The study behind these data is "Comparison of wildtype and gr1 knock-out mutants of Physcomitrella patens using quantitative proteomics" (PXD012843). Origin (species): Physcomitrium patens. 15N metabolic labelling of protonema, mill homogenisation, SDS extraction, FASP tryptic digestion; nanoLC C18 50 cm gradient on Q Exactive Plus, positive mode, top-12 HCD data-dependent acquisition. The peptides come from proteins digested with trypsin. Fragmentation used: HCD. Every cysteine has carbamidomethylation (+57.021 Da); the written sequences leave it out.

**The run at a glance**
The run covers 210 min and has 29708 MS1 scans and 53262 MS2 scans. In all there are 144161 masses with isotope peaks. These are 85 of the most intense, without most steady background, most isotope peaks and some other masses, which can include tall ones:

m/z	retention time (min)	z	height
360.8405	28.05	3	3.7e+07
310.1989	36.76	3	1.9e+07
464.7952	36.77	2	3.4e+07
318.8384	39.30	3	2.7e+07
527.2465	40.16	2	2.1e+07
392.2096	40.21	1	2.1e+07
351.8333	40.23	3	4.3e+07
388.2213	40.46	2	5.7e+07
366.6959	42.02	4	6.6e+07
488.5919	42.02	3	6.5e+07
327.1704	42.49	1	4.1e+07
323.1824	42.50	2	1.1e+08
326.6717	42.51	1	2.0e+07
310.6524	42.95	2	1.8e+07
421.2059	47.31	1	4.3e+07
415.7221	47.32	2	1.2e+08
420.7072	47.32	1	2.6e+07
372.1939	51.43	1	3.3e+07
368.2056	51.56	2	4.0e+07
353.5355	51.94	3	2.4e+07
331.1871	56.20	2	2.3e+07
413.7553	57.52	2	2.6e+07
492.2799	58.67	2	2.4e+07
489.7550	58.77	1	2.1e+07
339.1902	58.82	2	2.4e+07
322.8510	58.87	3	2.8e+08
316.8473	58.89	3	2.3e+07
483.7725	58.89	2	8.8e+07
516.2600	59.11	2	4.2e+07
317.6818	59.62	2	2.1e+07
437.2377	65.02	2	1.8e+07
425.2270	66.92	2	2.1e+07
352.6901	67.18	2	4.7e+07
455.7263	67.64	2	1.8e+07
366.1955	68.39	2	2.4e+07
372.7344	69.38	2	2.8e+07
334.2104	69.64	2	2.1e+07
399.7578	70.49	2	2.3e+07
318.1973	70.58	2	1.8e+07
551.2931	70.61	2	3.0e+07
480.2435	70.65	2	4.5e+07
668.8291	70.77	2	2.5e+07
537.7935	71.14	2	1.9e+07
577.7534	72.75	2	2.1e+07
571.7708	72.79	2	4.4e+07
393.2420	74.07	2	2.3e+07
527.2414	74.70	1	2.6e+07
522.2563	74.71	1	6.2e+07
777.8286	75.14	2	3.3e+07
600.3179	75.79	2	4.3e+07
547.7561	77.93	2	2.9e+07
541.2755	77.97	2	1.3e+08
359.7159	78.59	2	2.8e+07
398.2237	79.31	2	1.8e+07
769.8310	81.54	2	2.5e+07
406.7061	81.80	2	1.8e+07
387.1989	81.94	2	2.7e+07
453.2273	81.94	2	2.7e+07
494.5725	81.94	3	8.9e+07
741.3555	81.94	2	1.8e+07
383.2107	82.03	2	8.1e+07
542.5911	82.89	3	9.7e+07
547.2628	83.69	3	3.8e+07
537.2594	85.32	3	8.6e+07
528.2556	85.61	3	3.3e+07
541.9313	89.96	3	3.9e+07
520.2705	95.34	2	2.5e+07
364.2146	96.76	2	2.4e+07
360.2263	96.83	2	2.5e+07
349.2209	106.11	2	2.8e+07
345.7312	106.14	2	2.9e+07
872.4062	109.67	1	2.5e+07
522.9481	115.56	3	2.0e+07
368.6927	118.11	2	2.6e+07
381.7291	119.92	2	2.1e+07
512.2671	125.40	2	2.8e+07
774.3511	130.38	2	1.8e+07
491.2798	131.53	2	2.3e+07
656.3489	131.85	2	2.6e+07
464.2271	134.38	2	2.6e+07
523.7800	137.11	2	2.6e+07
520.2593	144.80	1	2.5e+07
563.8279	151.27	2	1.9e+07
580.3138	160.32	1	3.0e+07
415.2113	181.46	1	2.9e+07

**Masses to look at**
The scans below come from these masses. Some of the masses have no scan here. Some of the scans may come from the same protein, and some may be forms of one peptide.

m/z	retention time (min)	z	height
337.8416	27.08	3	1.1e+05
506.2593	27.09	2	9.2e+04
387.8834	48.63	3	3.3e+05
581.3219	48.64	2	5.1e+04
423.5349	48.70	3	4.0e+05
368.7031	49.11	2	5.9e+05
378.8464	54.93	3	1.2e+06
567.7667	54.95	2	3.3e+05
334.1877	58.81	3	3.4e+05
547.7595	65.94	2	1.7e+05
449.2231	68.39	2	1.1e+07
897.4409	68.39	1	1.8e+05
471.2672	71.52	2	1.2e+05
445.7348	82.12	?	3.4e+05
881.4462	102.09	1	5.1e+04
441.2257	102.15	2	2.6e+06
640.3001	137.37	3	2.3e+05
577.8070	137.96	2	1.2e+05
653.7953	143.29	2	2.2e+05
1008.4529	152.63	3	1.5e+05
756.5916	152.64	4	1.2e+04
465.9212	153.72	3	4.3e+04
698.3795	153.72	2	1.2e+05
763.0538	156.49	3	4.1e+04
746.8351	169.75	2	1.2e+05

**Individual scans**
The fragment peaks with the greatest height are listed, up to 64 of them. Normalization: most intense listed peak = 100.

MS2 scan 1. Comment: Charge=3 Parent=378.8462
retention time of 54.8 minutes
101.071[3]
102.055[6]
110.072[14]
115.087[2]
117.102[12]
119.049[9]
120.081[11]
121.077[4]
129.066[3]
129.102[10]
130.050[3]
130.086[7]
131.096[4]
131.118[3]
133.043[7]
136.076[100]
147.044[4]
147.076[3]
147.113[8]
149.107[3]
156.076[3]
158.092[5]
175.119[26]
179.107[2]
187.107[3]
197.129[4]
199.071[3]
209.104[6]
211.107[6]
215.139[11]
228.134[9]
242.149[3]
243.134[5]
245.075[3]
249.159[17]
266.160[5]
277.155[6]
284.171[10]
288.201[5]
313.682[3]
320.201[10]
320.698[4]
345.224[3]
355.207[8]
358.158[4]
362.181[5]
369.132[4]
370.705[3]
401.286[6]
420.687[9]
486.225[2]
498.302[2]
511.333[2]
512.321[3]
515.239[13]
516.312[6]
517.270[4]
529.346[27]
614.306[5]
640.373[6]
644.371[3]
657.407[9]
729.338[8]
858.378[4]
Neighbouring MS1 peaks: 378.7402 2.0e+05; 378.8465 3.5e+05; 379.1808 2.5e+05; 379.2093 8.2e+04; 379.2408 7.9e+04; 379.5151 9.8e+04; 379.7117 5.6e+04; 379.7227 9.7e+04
Peak annotations: 136.076 immonium Y | 249.159 a2 | 110.072 immonium H | 515.239 y4 | 215.139 int. LE-CO | 284.171 y2 | 129.102 y1-H2O | 420.687 y7-H2O²⁺ | 355.207 y3 | 729.338 y6 | 147.113 y1 | 130.086 y1-NH3 | 133.043 immonium C(cam) | 209.104 int. AH | 102.055 immonium E | 277.155 b2 | 614.306 y5 | 266.160 y2-H2O | 243.134 int. LE | 858.378 y7 | 358.158 int. LED | 369.132 int. CAH | 245.075 int. ED
Peptide call: YLEDVCAHK
Estimated probability: 0.99
Protein: Uncharacterized protein (PHYPA_014647, A0A2K1JTM7)

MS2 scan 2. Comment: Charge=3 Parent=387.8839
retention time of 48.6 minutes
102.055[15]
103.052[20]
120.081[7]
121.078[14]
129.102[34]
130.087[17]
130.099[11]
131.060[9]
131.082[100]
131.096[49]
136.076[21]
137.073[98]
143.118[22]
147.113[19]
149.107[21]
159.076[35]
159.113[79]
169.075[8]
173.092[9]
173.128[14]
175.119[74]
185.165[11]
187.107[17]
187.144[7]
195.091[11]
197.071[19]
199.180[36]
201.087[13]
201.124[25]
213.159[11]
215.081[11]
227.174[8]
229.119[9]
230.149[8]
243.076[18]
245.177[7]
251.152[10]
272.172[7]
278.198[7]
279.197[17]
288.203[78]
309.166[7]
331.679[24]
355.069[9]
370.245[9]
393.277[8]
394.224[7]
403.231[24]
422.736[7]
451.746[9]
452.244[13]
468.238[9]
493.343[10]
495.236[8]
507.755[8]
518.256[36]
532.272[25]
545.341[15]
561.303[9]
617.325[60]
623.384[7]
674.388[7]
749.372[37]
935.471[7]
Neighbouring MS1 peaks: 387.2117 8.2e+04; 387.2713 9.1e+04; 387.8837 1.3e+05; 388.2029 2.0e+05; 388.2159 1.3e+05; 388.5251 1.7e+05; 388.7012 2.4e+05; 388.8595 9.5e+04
Peak annotations: 617.325 y5-NH3 | 749.372 y6 | 199.180 a2 | 129.102 y1-H2O | 147.113 y1 | 130.087 y1-NH3 | 102.055 immonium E | 468.238 y8²⁺ | 227.174 b2 | 309.166 y5-NH3²⁺ | 935.471 y8
Peptide call: IISVDEETKK
Estimated probability: 0.90
Protein: FAD-binding PCMH-type domain-containing protein (LOC112290963, A0A2K1JIL7)

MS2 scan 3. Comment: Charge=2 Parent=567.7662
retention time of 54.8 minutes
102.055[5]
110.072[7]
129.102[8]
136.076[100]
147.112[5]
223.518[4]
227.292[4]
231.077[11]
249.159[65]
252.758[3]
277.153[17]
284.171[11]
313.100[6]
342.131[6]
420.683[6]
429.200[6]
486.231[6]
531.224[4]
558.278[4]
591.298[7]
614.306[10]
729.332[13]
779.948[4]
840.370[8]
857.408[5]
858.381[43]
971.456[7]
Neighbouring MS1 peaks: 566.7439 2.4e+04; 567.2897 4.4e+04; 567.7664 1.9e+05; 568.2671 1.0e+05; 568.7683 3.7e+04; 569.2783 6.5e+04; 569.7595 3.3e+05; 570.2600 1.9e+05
The same neutral mass as scan 1, at another charge and at about the same time. Recurring here: that scan's b2, y1, y2, y5, y6 and y7.
Peak annotations: 136.076 immonium Y | 249.159 a2 | 858.381 y7 | 277.153 b2 | 729.332 y6 | 284.171 y2 | 614.306 y5 | 840.370 y7-H2O | 129.102 y1-H2O | 110.072 immonium H | 971.456 y8 | 486.231 y8²⁺ | 420.683 y7-H2O²⁺ | 102.055 immonium E | 147.112 y1
Peptide call: YLEDVCAHK
Estimated probability: 0.99
Protein: Uncharacterized protein (PHYPA_014647, A0A2K1JTM7)

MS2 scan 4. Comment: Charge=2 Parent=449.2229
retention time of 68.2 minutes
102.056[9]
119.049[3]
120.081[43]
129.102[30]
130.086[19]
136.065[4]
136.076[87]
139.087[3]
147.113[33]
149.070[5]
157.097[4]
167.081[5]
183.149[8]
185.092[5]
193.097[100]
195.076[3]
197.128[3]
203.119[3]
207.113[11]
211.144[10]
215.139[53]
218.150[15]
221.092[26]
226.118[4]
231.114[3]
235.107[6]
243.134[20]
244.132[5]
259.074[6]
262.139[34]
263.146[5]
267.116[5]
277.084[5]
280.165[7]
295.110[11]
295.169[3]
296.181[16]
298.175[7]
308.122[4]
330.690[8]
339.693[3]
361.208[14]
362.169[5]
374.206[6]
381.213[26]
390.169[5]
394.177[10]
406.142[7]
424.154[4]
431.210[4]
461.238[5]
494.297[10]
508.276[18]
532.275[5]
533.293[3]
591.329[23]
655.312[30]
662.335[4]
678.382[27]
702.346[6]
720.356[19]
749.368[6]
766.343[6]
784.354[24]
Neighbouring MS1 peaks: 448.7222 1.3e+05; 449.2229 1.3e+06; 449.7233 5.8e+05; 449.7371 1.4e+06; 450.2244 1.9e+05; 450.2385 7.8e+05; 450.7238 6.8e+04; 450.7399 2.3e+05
Peak annotations: 215.139 a2 | 120.081 immonium F | 262.139 y2 | 147.113 y1 | 129.102 y1-H2O | 655.312 y5 | 784.354 y6 | 243.134 b2 | 130.086 y1-NH3 | 720.356 y6-CH4SO | 508.276 y4 | 361.208 y3 | 394.177 int. M(ox)FV | 102.056 immonium E | 406.142 int. EM(ox)F-H2O | 766.343 y6-H2O | 244.132 y2-H2O | 390.169 b3 | 362.169 int. FVD | 424.154 int. EM(ox)F
Peptide call: LEM(ox)FVDK
Estimated probability: 0.99
Protein: Plastocyanin-like domain-containing protein (LOC112273318, A0A2K1IW34)

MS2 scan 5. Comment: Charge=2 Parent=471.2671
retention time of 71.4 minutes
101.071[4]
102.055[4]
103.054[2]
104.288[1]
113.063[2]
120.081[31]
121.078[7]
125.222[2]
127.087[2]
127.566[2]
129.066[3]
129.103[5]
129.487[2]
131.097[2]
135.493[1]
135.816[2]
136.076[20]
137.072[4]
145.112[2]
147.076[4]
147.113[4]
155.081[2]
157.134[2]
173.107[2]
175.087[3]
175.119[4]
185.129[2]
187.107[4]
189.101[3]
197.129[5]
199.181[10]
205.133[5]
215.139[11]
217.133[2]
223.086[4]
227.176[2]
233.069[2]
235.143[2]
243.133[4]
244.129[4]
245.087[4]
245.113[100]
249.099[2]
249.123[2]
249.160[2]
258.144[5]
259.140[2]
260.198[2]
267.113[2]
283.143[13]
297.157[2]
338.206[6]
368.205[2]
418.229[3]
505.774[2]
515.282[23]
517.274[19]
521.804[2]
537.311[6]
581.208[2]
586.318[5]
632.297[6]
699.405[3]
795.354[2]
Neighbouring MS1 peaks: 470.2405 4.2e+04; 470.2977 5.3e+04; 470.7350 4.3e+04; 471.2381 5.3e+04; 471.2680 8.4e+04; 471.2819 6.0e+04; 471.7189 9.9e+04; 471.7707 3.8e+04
Peak annotations: 515.282 y5 | 215.139 a2 | 338.206 b3-H2O | 258.144 y5²⁺ | 129.103 y1-H2O | 586.318 y6 | 102.055 a1 | 243.133 b2 | 147.113 y1 | 418.229 y4 | 699.405 y7
Peptide call: EILAPPSSK
Estimated probability: 0.80
Protein: OBG-type G domain-containing protein (LOC112294795, A9RSR8), if the peptide is right

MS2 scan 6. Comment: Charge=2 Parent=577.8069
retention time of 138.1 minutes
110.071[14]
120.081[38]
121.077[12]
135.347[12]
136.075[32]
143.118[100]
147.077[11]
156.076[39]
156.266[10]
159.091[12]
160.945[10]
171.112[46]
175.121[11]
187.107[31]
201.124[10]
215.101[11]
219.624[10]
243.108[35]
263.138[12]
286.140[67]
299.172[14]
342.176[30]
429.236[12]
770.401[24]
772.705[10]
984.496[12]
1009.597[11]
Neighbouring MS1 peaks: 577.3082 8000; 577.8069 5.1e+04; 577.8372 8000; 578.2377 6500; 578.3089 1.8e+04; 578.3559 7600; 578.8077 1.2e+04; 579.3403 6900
Peak annotations: 143.118 a2 | 286.140 b3 | 171.112 b2 | 156.076 y1 | 243.108 y2 | 187.107 int. VS | 342.176 y3 | 770.401 y7 | 110.071 immonium H | 429.236 int. VDTL | 984.496 y9 | 215.101 int. DV
Peptide call: GLDVDTLVVSH
Estimated probability: 0.99
Protein: Uncharacterized protein (PHYPA_014647, A0A2K1JTM7)

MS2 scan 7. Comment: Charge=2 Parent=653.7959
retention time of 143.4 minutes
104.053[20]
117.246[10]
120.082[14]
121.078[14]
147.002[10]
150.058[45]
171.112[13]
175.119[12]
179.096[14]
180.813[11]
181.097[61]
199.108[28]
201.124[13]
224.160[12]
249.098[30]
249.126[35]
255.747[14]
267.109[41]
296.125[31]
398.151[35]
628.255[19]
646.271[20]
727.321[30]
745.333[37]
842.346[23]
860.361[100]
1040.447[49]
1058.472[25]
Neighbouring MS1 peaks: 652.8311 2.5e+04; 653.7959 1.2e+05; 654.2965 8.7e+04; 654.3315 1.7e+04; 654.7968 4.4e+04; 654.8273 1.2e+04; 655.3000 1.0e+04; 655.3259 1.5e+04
Peak annotations: 860.361 b7 | 181.097 int. PT-H2O | 1040.447 b9-H2O | 150.058 y1 | 267.109 b2 | 745.333 b6 | 398.151 b3 | 249.126 y2 | 249.098 b2-H2O | 727.321 b6-H2O | 199.108 int. PT | 1058.472 b9 | 842.346 b7-H2O | 104.053 immonium M | 646.271 b5 | 628.255 b5-H2O | 120.082 immonium F | 171.112 int. PT-CO | 201.124 int. TV
Peptide call: EHMFTVDPTVM
Estimated probability: 0.99
Protein: Plastocyanin-like domain-containing protein (LOC112273318, A0A2K1IW34)

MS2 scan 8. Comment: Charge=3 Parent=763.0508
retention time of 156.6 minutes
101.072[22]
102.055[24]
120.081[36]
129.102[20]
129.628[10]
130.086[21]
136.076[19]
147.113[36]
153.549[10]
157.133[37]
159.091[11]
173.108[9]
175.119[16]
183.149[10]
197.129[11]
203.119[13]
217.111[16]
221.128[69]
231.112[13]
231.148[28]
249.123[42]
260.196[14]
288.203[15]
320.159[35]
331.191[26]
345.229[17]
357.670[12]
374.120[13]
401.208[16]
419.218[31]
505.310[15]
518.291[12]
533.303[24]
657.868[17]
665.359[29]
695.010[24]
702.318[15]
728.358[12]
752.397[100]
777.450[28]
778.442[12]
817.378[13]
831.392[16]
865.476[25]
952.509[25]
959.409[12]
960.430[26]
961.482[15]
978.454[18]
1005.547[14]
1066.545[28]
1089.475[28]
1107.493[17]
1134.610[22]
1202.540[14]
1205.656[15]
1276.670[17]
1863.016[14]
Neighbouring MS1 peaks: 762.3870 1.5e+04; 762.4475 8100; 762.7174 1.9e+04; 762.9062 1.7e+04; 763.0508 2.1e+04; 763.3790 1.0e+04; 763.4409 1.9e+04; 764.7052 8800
Peak annotations: 752.397 y6 | 120.081 immonium F | 665.359 y5 | 1066.545 y9 | 1089.475 b10-H2O | 960.430 b9-H2O | 865.476 y7 | 952.509 y8 | 102.055 a1 | 978.454 b9 | 1107.493 b10 | 175.119 y1 | 831.392 b8-H2O | 288.203 y2 | 702.318 b13-H2O²⁺ | 374.120 int. DEE | 518.291 y4
Peptide call: EPLGHLSDEELNSLSFTELR at M+1
Estimated probability: 0.99
Protein: FAD-binding PCMH-type domain-containing protein (LOC112290963, A0A2K1JIL7)

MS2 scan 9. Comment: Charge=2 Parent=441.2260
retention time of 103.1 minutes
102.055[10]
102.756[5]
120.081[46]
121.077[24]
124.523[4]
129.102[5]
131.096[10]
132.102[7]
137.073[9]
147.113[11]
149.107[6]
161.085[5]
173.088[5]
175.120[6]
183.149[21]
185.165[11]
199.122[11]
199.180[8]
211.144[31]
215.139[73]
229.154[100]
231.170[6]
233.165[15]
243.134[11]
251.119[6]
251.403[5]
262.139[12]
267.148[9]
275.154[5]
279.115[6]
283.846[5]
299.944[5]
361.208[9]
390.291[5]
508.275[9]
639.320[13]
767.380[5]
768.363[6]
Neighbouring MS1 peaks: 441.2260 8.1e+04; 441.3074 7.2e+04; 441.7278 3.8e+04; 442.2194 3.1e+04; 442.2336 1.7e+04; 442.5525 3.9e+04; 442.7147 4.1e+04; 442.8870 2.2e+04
Compared with scan 4, the neutral mass is about 15.99 Da lighter. The peaks in common include scan 4's b2, y1, y2, y3 and y4. Moved by the same mass: scan 4's y5 to 639.320, y6 to 768.363.
Peak annotations: 215.139 a2 | 120.081 immonium F | 639.320 y5 | 262.139 y2 | 147.113 y1 | 243.134 b2 | 102.055 immonium E | 508.275 y4 | 361.208 y3 | 768.363 y6 | 129.102 y1-H2O
Peptide call: LEMFVDK
Estimated probability: 0.99
Protein: Plastocyanin-like domain-containing protein (LOC112273318, A0A2K1IW34)

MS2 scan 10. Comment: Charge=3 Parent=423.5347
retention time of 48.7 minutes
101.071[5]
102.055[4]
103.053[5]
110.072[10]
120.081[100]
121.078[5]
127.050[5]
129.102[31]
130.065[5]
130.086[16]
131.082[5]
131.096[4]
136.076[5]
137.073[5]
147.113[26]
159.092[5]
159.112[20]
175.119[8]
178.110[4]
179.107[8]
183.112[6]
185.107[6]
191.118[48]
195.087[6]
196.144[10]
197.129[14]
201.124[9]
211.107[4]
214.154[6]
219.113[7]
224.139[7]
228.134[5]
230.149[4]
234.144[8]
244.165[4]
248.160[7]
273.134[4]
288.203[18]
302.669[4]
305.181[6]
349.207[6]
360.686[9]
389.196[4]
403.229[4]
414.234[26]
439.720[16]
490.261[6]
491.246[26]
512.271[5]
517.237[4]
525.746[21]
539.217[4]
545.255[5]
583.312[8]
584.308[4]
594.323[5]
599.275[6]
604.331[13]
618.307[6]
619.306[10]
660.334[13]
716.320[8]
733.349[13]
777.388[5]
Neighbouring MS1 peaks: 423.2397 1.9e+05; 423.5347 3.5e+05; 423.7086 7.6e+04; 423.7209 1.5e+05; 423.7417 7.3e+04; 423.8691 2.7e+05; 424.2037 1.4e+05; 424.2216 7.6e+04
Peak annotations: 120.081 immonium F | 191.118 a2 | 129.102 y1-H2O | 147.113 y1 | 525.746 y10²⁺ | 130.086 y1-NH3 | 439.720 y8²⁺ | 110.072 immonium H | 360.686 y6²⁺ | 583.312 y5 | 248.160 y2 | 219.113 b2 | 349.207 y3 | 195.087 int. GH | 599.275 y11²⁺ | 777.388 y7 | 136.076 immonium Y | 512.271 y4 | 230.149 y2-H2O | 389.196 y7²⁺ | 517.237 y10-NH3²⁺
Peptide call: AFGDTGHAYTTK
Estimated probability: 0.99
Protein: Plastocyanin-like domain-containing protein (LOC112273318, A0A2K1IW34)

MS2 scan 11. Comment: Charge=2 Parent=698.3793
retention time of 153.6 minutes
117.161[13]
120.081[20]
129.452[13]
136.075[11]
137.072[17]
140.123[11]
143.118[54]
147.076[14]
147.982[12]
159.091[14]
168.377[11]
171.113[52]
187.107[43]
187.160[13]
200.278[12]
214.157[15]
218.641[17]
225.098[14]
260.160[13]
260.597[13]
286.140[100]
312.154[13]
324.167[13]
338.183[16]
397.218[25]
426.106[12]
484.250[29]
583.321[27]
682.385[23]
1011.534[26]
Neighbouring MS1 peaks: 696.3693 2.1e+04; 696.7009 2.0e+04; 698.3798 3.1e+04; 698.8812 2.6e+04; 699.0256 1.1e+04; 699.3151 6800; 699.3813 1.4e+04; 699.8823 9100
Compared with scan 6, this peptide measures about 241.14 Da heavier. Recurring here: that scan's b2 and b3. Shifted by that mass: scan 6's y1 to 397.218 (y3 here), y2 to 484.250 (y4 here), y3 to 583.321 (y5 here), y7 to 1011.534 (y9 here).
Peak annotations: 286.140 b3 | 143.118 a2 | 171.113 b2 | 187.107 int. VS | 484.250 y4 | 583.321 y5 | 1011.534 y9 | 397.218 y3 | 682.385 y6 | 338.183 int. SHI | 147.076 y1 | 225.098 int. SH | 324.167 int. VSH | 260.160 y2
Peptide call: GLDVDTLVVSHIQ
Estimated probability: 0.99
Protein: Uncharacterized protein (PHYPA_014647, A0A2K1JTM7)

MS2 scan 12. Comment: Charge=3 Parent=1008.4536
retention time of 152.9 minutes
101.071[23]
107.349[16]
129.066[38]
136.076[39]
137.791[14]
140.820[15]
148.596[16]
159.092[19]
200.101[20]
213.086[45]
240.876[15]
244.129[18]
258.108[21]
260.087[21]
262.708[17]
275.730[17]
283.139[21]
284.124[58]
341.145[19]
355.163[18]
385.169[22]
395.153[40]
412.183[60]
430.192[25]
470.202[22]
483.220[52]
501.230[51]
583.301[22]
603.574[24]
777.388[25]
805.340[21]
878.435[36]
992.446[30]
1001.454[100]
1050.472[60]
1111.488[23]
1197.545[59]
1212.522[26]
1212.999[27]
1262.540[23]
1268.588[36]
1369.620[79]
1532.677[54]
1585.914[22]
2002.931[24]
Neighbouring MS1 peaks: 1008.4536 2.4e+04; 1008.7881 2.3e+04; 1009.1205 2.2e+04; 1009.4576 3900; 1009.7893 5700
Peak annotations: 1001.454 y18²⁺ | 1369.620 y13 | 412.183 b5-H2O | 1050.472 y10 | 1197.545 y11 | 284.124 int. PDA | 1532.677 y14 | 483.220 b6-H2O | 501.230 b6 | 213.086 int. PD | 136.076 immonium Y | 129.066 b2 | 878.435 y8 | 1268.588 y12 | 992.446 y18-H2O²⁺ | 1212.522 y22²⁺ | 777.388 y7 | 430.192 b5 | 101.071 a2 | 1111.488 y20²⁺ | 583.301 y5 | 470.202 int. PDAW | 260.087 int. SDG | 258.108 b3 | 159.092 immonium W | 341.145 b4-H2O | 244.129 int. TAA
Peptide call: GAETAAVSDGYPDAWYTAFGDTGHAYTTK
Estimated probability: 0.99
Protein: Plastocyanin-like domain-containing protein (LOC112273318, A0A2K1IW34)

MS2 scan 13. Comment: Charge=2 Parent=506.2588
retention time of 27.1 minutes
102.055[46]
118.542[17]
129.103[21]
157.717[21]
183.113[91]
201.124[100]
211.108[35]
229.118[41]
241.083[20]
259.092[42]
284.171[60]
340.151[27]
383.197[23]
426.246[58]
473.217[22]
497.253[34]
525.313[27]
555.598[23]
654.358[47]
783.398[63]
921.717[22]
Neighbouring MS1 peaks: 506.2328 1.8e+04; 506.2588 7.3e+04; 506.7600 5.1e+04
Peak annotations: 201.124 a2 | 783.398 y7 | 284.171 y2 | 426.246 y4 | 654.358 y6 | 102.055 a1 | 259.092 int. EE | 229.118 b2 | 211.108 b2-H2O | 497.253 p-H2O²⁺ | 525.313 y5 | 340.151 b3-H2O | 383.197 y7-H2O²⁺ | 129.103 y1-H2O | 241.083 int. EE-H2O
Peptide call: EVEEVAAHK
Estimated probability: 0.99
Protein: a variant or close relative of Uncharacterized protein (PHYPA_014647, A0A2K1JTM7)

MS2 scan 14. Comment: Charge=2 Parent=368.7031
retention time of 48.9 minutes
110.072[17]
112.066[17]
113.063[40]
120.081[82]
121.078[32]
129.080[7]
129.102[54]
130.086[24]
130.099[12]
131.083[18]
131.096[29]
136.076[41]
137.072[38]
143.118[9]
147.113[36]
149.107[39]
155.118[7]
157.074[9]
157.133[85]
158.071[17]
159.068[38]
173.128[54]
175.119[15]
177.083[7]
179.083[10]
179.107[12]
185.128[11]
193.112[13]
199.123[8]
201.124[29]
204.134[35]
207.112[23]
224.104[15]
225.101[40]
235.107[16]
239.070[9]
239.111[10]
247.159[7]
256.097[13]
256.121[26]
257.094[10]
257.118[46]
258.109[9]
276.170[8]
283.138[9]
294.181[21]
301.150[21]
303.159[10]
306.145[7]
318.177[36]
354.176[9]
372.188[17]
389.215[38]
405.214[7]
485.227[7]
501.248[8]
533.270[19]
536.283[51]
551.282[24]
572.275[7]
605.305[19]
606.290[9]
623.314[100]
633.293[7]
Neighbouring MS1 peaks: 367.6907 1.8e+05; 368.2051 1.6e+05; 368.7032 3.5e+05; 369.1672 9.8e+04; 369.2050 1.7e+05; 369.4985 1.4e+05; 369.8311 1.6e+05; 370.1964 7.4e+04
Peak annotations: 623.314 y6 | 120.081 immonium F | 129.102 y1-H2O | 173.128 a2 | 536.283 y5 | 389.215 y4 | 318.177 y3 | 147.113 y1 | 204.134 y2 | 201.124 b2 | 130.086 y1-NH3 | 301.150 y3-NH3 | 533.270 b5 | 605.305 y6-H2O | 372.188 y4-NH3 | 303.159 y6-H2O²⁺ | 606.290 y6-NH3 | 306.145 int. SFA
Peptide call: ISFANGK
Estimated probability: 0.99
Protein: Plastocyanin-like domain-containing protein (LOC112273318, A0A2K1IW34)

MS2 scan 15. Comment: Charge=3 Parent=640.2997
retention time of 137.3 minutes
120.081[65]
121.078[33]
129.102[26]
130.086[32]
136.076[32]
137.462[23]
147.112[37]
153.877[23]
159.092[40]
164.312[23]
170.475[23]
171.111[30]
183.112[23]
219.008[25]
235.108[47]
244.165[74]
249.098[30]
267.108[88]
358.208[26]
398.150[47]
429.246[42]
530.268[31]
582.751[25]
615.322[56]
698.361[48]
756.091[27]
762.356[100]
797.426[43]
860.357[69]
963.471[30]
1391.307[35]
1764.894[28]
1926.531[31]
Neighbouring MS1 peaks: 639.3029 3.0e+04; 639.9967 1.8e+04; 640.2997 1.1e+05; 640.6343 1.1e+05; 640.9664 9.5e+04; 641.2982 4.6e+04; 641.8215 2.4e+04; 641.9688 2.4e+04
Relative to scan 7, the neutral mass is about 612.30 Da heavier. Shared peaks include scan 7's b2, b3 and b7. Shifted by that mass: scan 7's y1 to 762.356 (y6 here).
Peak annotations: 762.356 y6 | 267.108 b2 | 244.165 y2 | 860.357 b7 | 120.081 immonium F | 615.322 y5 | 698.361 y6-CH4SO | 398.150 b3 | 797.426 y7-CH4SO | 429.246 y4 | 159.092 immonium W | 147.112 y1 | 130.086 y1-NH3 | 530.268 y9²⁺ | 249.098 b2-H2O | 129.102 y1-H2O | 358.208 y3
Peptide call: EHMFTVDPTVM(ox)WANPK
Estimated probability: 0.99
Protein: Plastocyanin-like domain-containing protein (LOC112273318, A0A2K1IW34)

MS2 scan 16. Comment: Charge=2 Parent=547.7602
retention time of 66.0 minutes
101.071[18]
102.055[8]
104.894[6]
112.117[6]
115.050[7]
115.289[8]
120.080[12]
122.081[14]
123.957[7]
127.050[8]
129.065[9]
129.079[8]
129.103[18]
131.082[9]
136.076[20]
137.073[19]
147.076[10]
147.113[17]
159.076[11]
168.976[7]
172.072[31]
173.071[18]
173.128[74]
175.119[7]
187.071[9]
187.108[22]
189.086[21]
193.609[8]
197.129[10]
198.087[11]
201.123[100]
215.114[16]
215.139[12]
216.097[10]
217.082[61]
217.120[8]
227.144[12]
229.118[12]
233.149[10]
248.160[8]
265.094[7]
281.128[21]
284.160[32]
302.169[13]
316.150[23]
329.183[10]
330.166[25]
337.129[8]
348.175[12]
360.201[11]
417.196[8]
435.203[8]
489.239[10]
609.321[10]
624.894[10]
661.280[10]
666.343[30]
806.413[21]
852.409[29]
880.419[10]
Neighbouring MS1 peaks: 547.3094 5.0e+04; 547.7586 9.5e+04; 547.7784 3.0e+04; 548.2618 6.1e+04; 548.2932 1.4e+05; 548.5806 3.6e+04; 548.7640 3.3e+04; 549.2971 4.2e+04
Peak annotations: 172.072 b3 | 666.343 y6 | 852.409 y8 | 129.103 y1-H2O | 147.113 y1 | 120.080 immonium F | 609.321 y5 | 102.055 immonium E | 248.160 y2 | 115.050 b2
Peptide call: GGGAGEGFDVTK
Estimated probability: 0.90
Protein: OBG-type G domain-containing protein (LOC112294795, A9RSR8)

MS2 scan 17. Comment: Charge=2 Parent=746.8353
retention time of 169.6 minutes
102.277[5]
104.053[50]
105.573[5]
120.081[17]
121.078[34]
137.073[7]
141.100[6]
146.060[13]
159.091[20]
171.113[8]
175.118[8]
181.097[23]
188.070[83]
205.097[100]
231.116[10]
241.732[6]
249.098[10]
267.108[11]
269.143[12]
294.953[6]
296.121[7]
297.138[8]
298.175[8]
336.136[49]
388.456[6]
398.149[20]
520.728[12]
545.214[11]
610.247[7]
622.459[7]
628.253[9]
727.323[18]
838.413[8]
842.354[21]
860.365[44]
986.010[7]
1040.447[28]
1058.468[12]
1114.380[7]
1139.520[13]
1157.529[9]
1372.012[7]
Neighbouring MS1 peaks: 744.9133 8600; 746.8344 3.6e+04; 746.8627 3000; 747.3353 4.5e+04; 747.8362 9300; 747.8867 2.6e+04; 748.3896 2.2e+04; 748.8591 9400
Compared with scan 7, this peptide measures about 186.08 Da heavier. Recurring here: that scan's b2, b3, b7 and b9. Shifted by that mass: scan 7's y1 to 336.136 (y2 here).
Peak annotations: 205.097 y1 | 104.053 immonium M | 336.136 y2 | 860.365 b7 | 1040.447 b9-H2O | 842.354 b7-H2O | 159.091 immonium W | 398.149 b3 | 727.323 b6-H2O | 120.081 immonium F | 1139.520 b10-H2O | 1058.468 b9 | 520.728 b9-H2O²⁺ | 545.214 b4 | 267.108 b2 | 231.116 int. VM | 249.098 b2-H2O | 628.253 b5-H2O | 1157.529 b10 | 298.175 int. PTV
Peptide call: EHMFTVDPTVMW
Estimated probability: 0.99
Protein: Plastocyanin-like domain-containing protein (LOC112273318, A0A2K1IW34)

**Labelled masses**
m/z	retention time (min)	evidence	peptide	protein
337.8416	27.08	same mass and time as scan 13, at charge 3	EVEEVAAHK	a variant or close relative of Uncharacterized protein (A0A2K1JTM7)
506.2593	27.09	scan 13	EVEEVAAHK	a variant or close relative of Uncharacterized protein (A0A2K1JTM7)
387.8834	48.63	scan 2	IISVDEETKK	FAD-binding PCMH-type domain-containing protein (A0A2K1JIL7)
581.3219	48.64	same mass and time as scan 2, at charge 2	IISVDEETKK	FAD-binding PCMH-type domain-containing protein (A0A2K1JIL7)
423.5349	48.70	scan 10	AFGDTGHAYTTK	Plastocyanin-like domain-containing protein (A0A2K1IW34)
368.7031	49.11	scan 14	ISFANGK	Plastocyanin-like domain-containing protein (A0A2K1IW34)
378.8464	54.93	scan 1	YLEDVCAHK	Uncharacterized protein (A0A2K1JTM7)
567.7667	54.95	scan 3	YLEDVCAHK	Uncharacterized protein (A0A2K1JTM7)
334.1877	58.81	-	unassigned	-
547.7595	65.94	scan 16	GGGAGEGFDVTK	OBG-type G domain-containing protein (A9RSR8)
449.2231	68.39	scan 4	LEM(ox)FVDK	Plastocyanin-like domain-containing protein (A0A2K1IW34)
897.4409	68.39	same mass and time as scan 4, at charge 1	LEM(ox)FVDK	Plastocyanin-like domain-containing protein (A0A2K1IW34)
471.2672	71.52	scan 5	EILAPPSSK (uncertain)	OBG-type G domain-containing protein (A9RSR8), if the peptide is right
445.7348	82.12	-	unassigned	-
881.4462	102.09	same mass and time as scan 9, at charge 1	LEMFVDK	Plastocyanin-like domain-containing protein (A0A2K1IW34)
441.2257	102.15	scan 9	LEMFVDK	Plastocyanin-like domain-containing protein (A0A2K1IW34)
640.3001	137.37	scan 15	EHMFTVDPTVM(ox)WANPK	Plastocyanin-like domain-containing protein (A0A2K1IW34)
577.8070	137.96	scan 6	GLDVDTLVVSH	Uncharacterized protein (A0A2K1JTM7)
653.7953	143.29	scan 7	EHMFTVDPTVM	Plastocyanin-like domain-containing protein (A0A2K1IW34)
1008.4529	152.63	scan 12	GAETAAVSDGYPDAWYTAFGDTGHAYTTK	Plastocyanin-like domain-containing protein (A0A2K1IW34)
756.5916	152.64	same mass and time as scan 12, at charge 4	GAETAAVSDGYPDAWYTAFGDTGHAYTTK	Plastocyanin-like domain-containing protein (A0A2K1IW34)
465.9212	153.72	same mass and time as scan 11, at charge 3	GLDVDTLVVSHIQ	Uncharacterized protein (A0A2K1JTM7)
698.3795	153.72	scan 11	GLDVDTLVVSHIQ	Uncharacterized protein (A0A2K1JTM7)
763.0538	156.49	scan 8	EPLGHLSDEELNSLSFTELR at M+1	FAD-binding PCMH-type domain-containing protein (A0A2K1JIL7)
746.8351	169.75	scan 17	EHMFTVDPTVMW	Plastocyanin-like domain-containing protein (A0A2K1IW34)

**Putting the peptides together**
- Scans 1, 3, 6, 11 and 13: 4 peptides of Uncharacterized protein (PHYPA_014647, A0A2K1JTM7) or of its close relatives.
- Scans 2 and 8: 2 peptides of FAD-binding PCMH-type domain-containing protein (LOC112290963, A0A2K1JIL7). These scans cover residues 213-222 and 439-458 of its 678 residues.
- Scans 4, 7, 9, 10, 12, 14, 15 and 17: 7 peptides of Plastocyanin-like domain-containing protein (LOC112273318, A0A2K1IW34). These scans cover residues 46-52, 59-65, 124-139 and 151-179 of its 581 residues.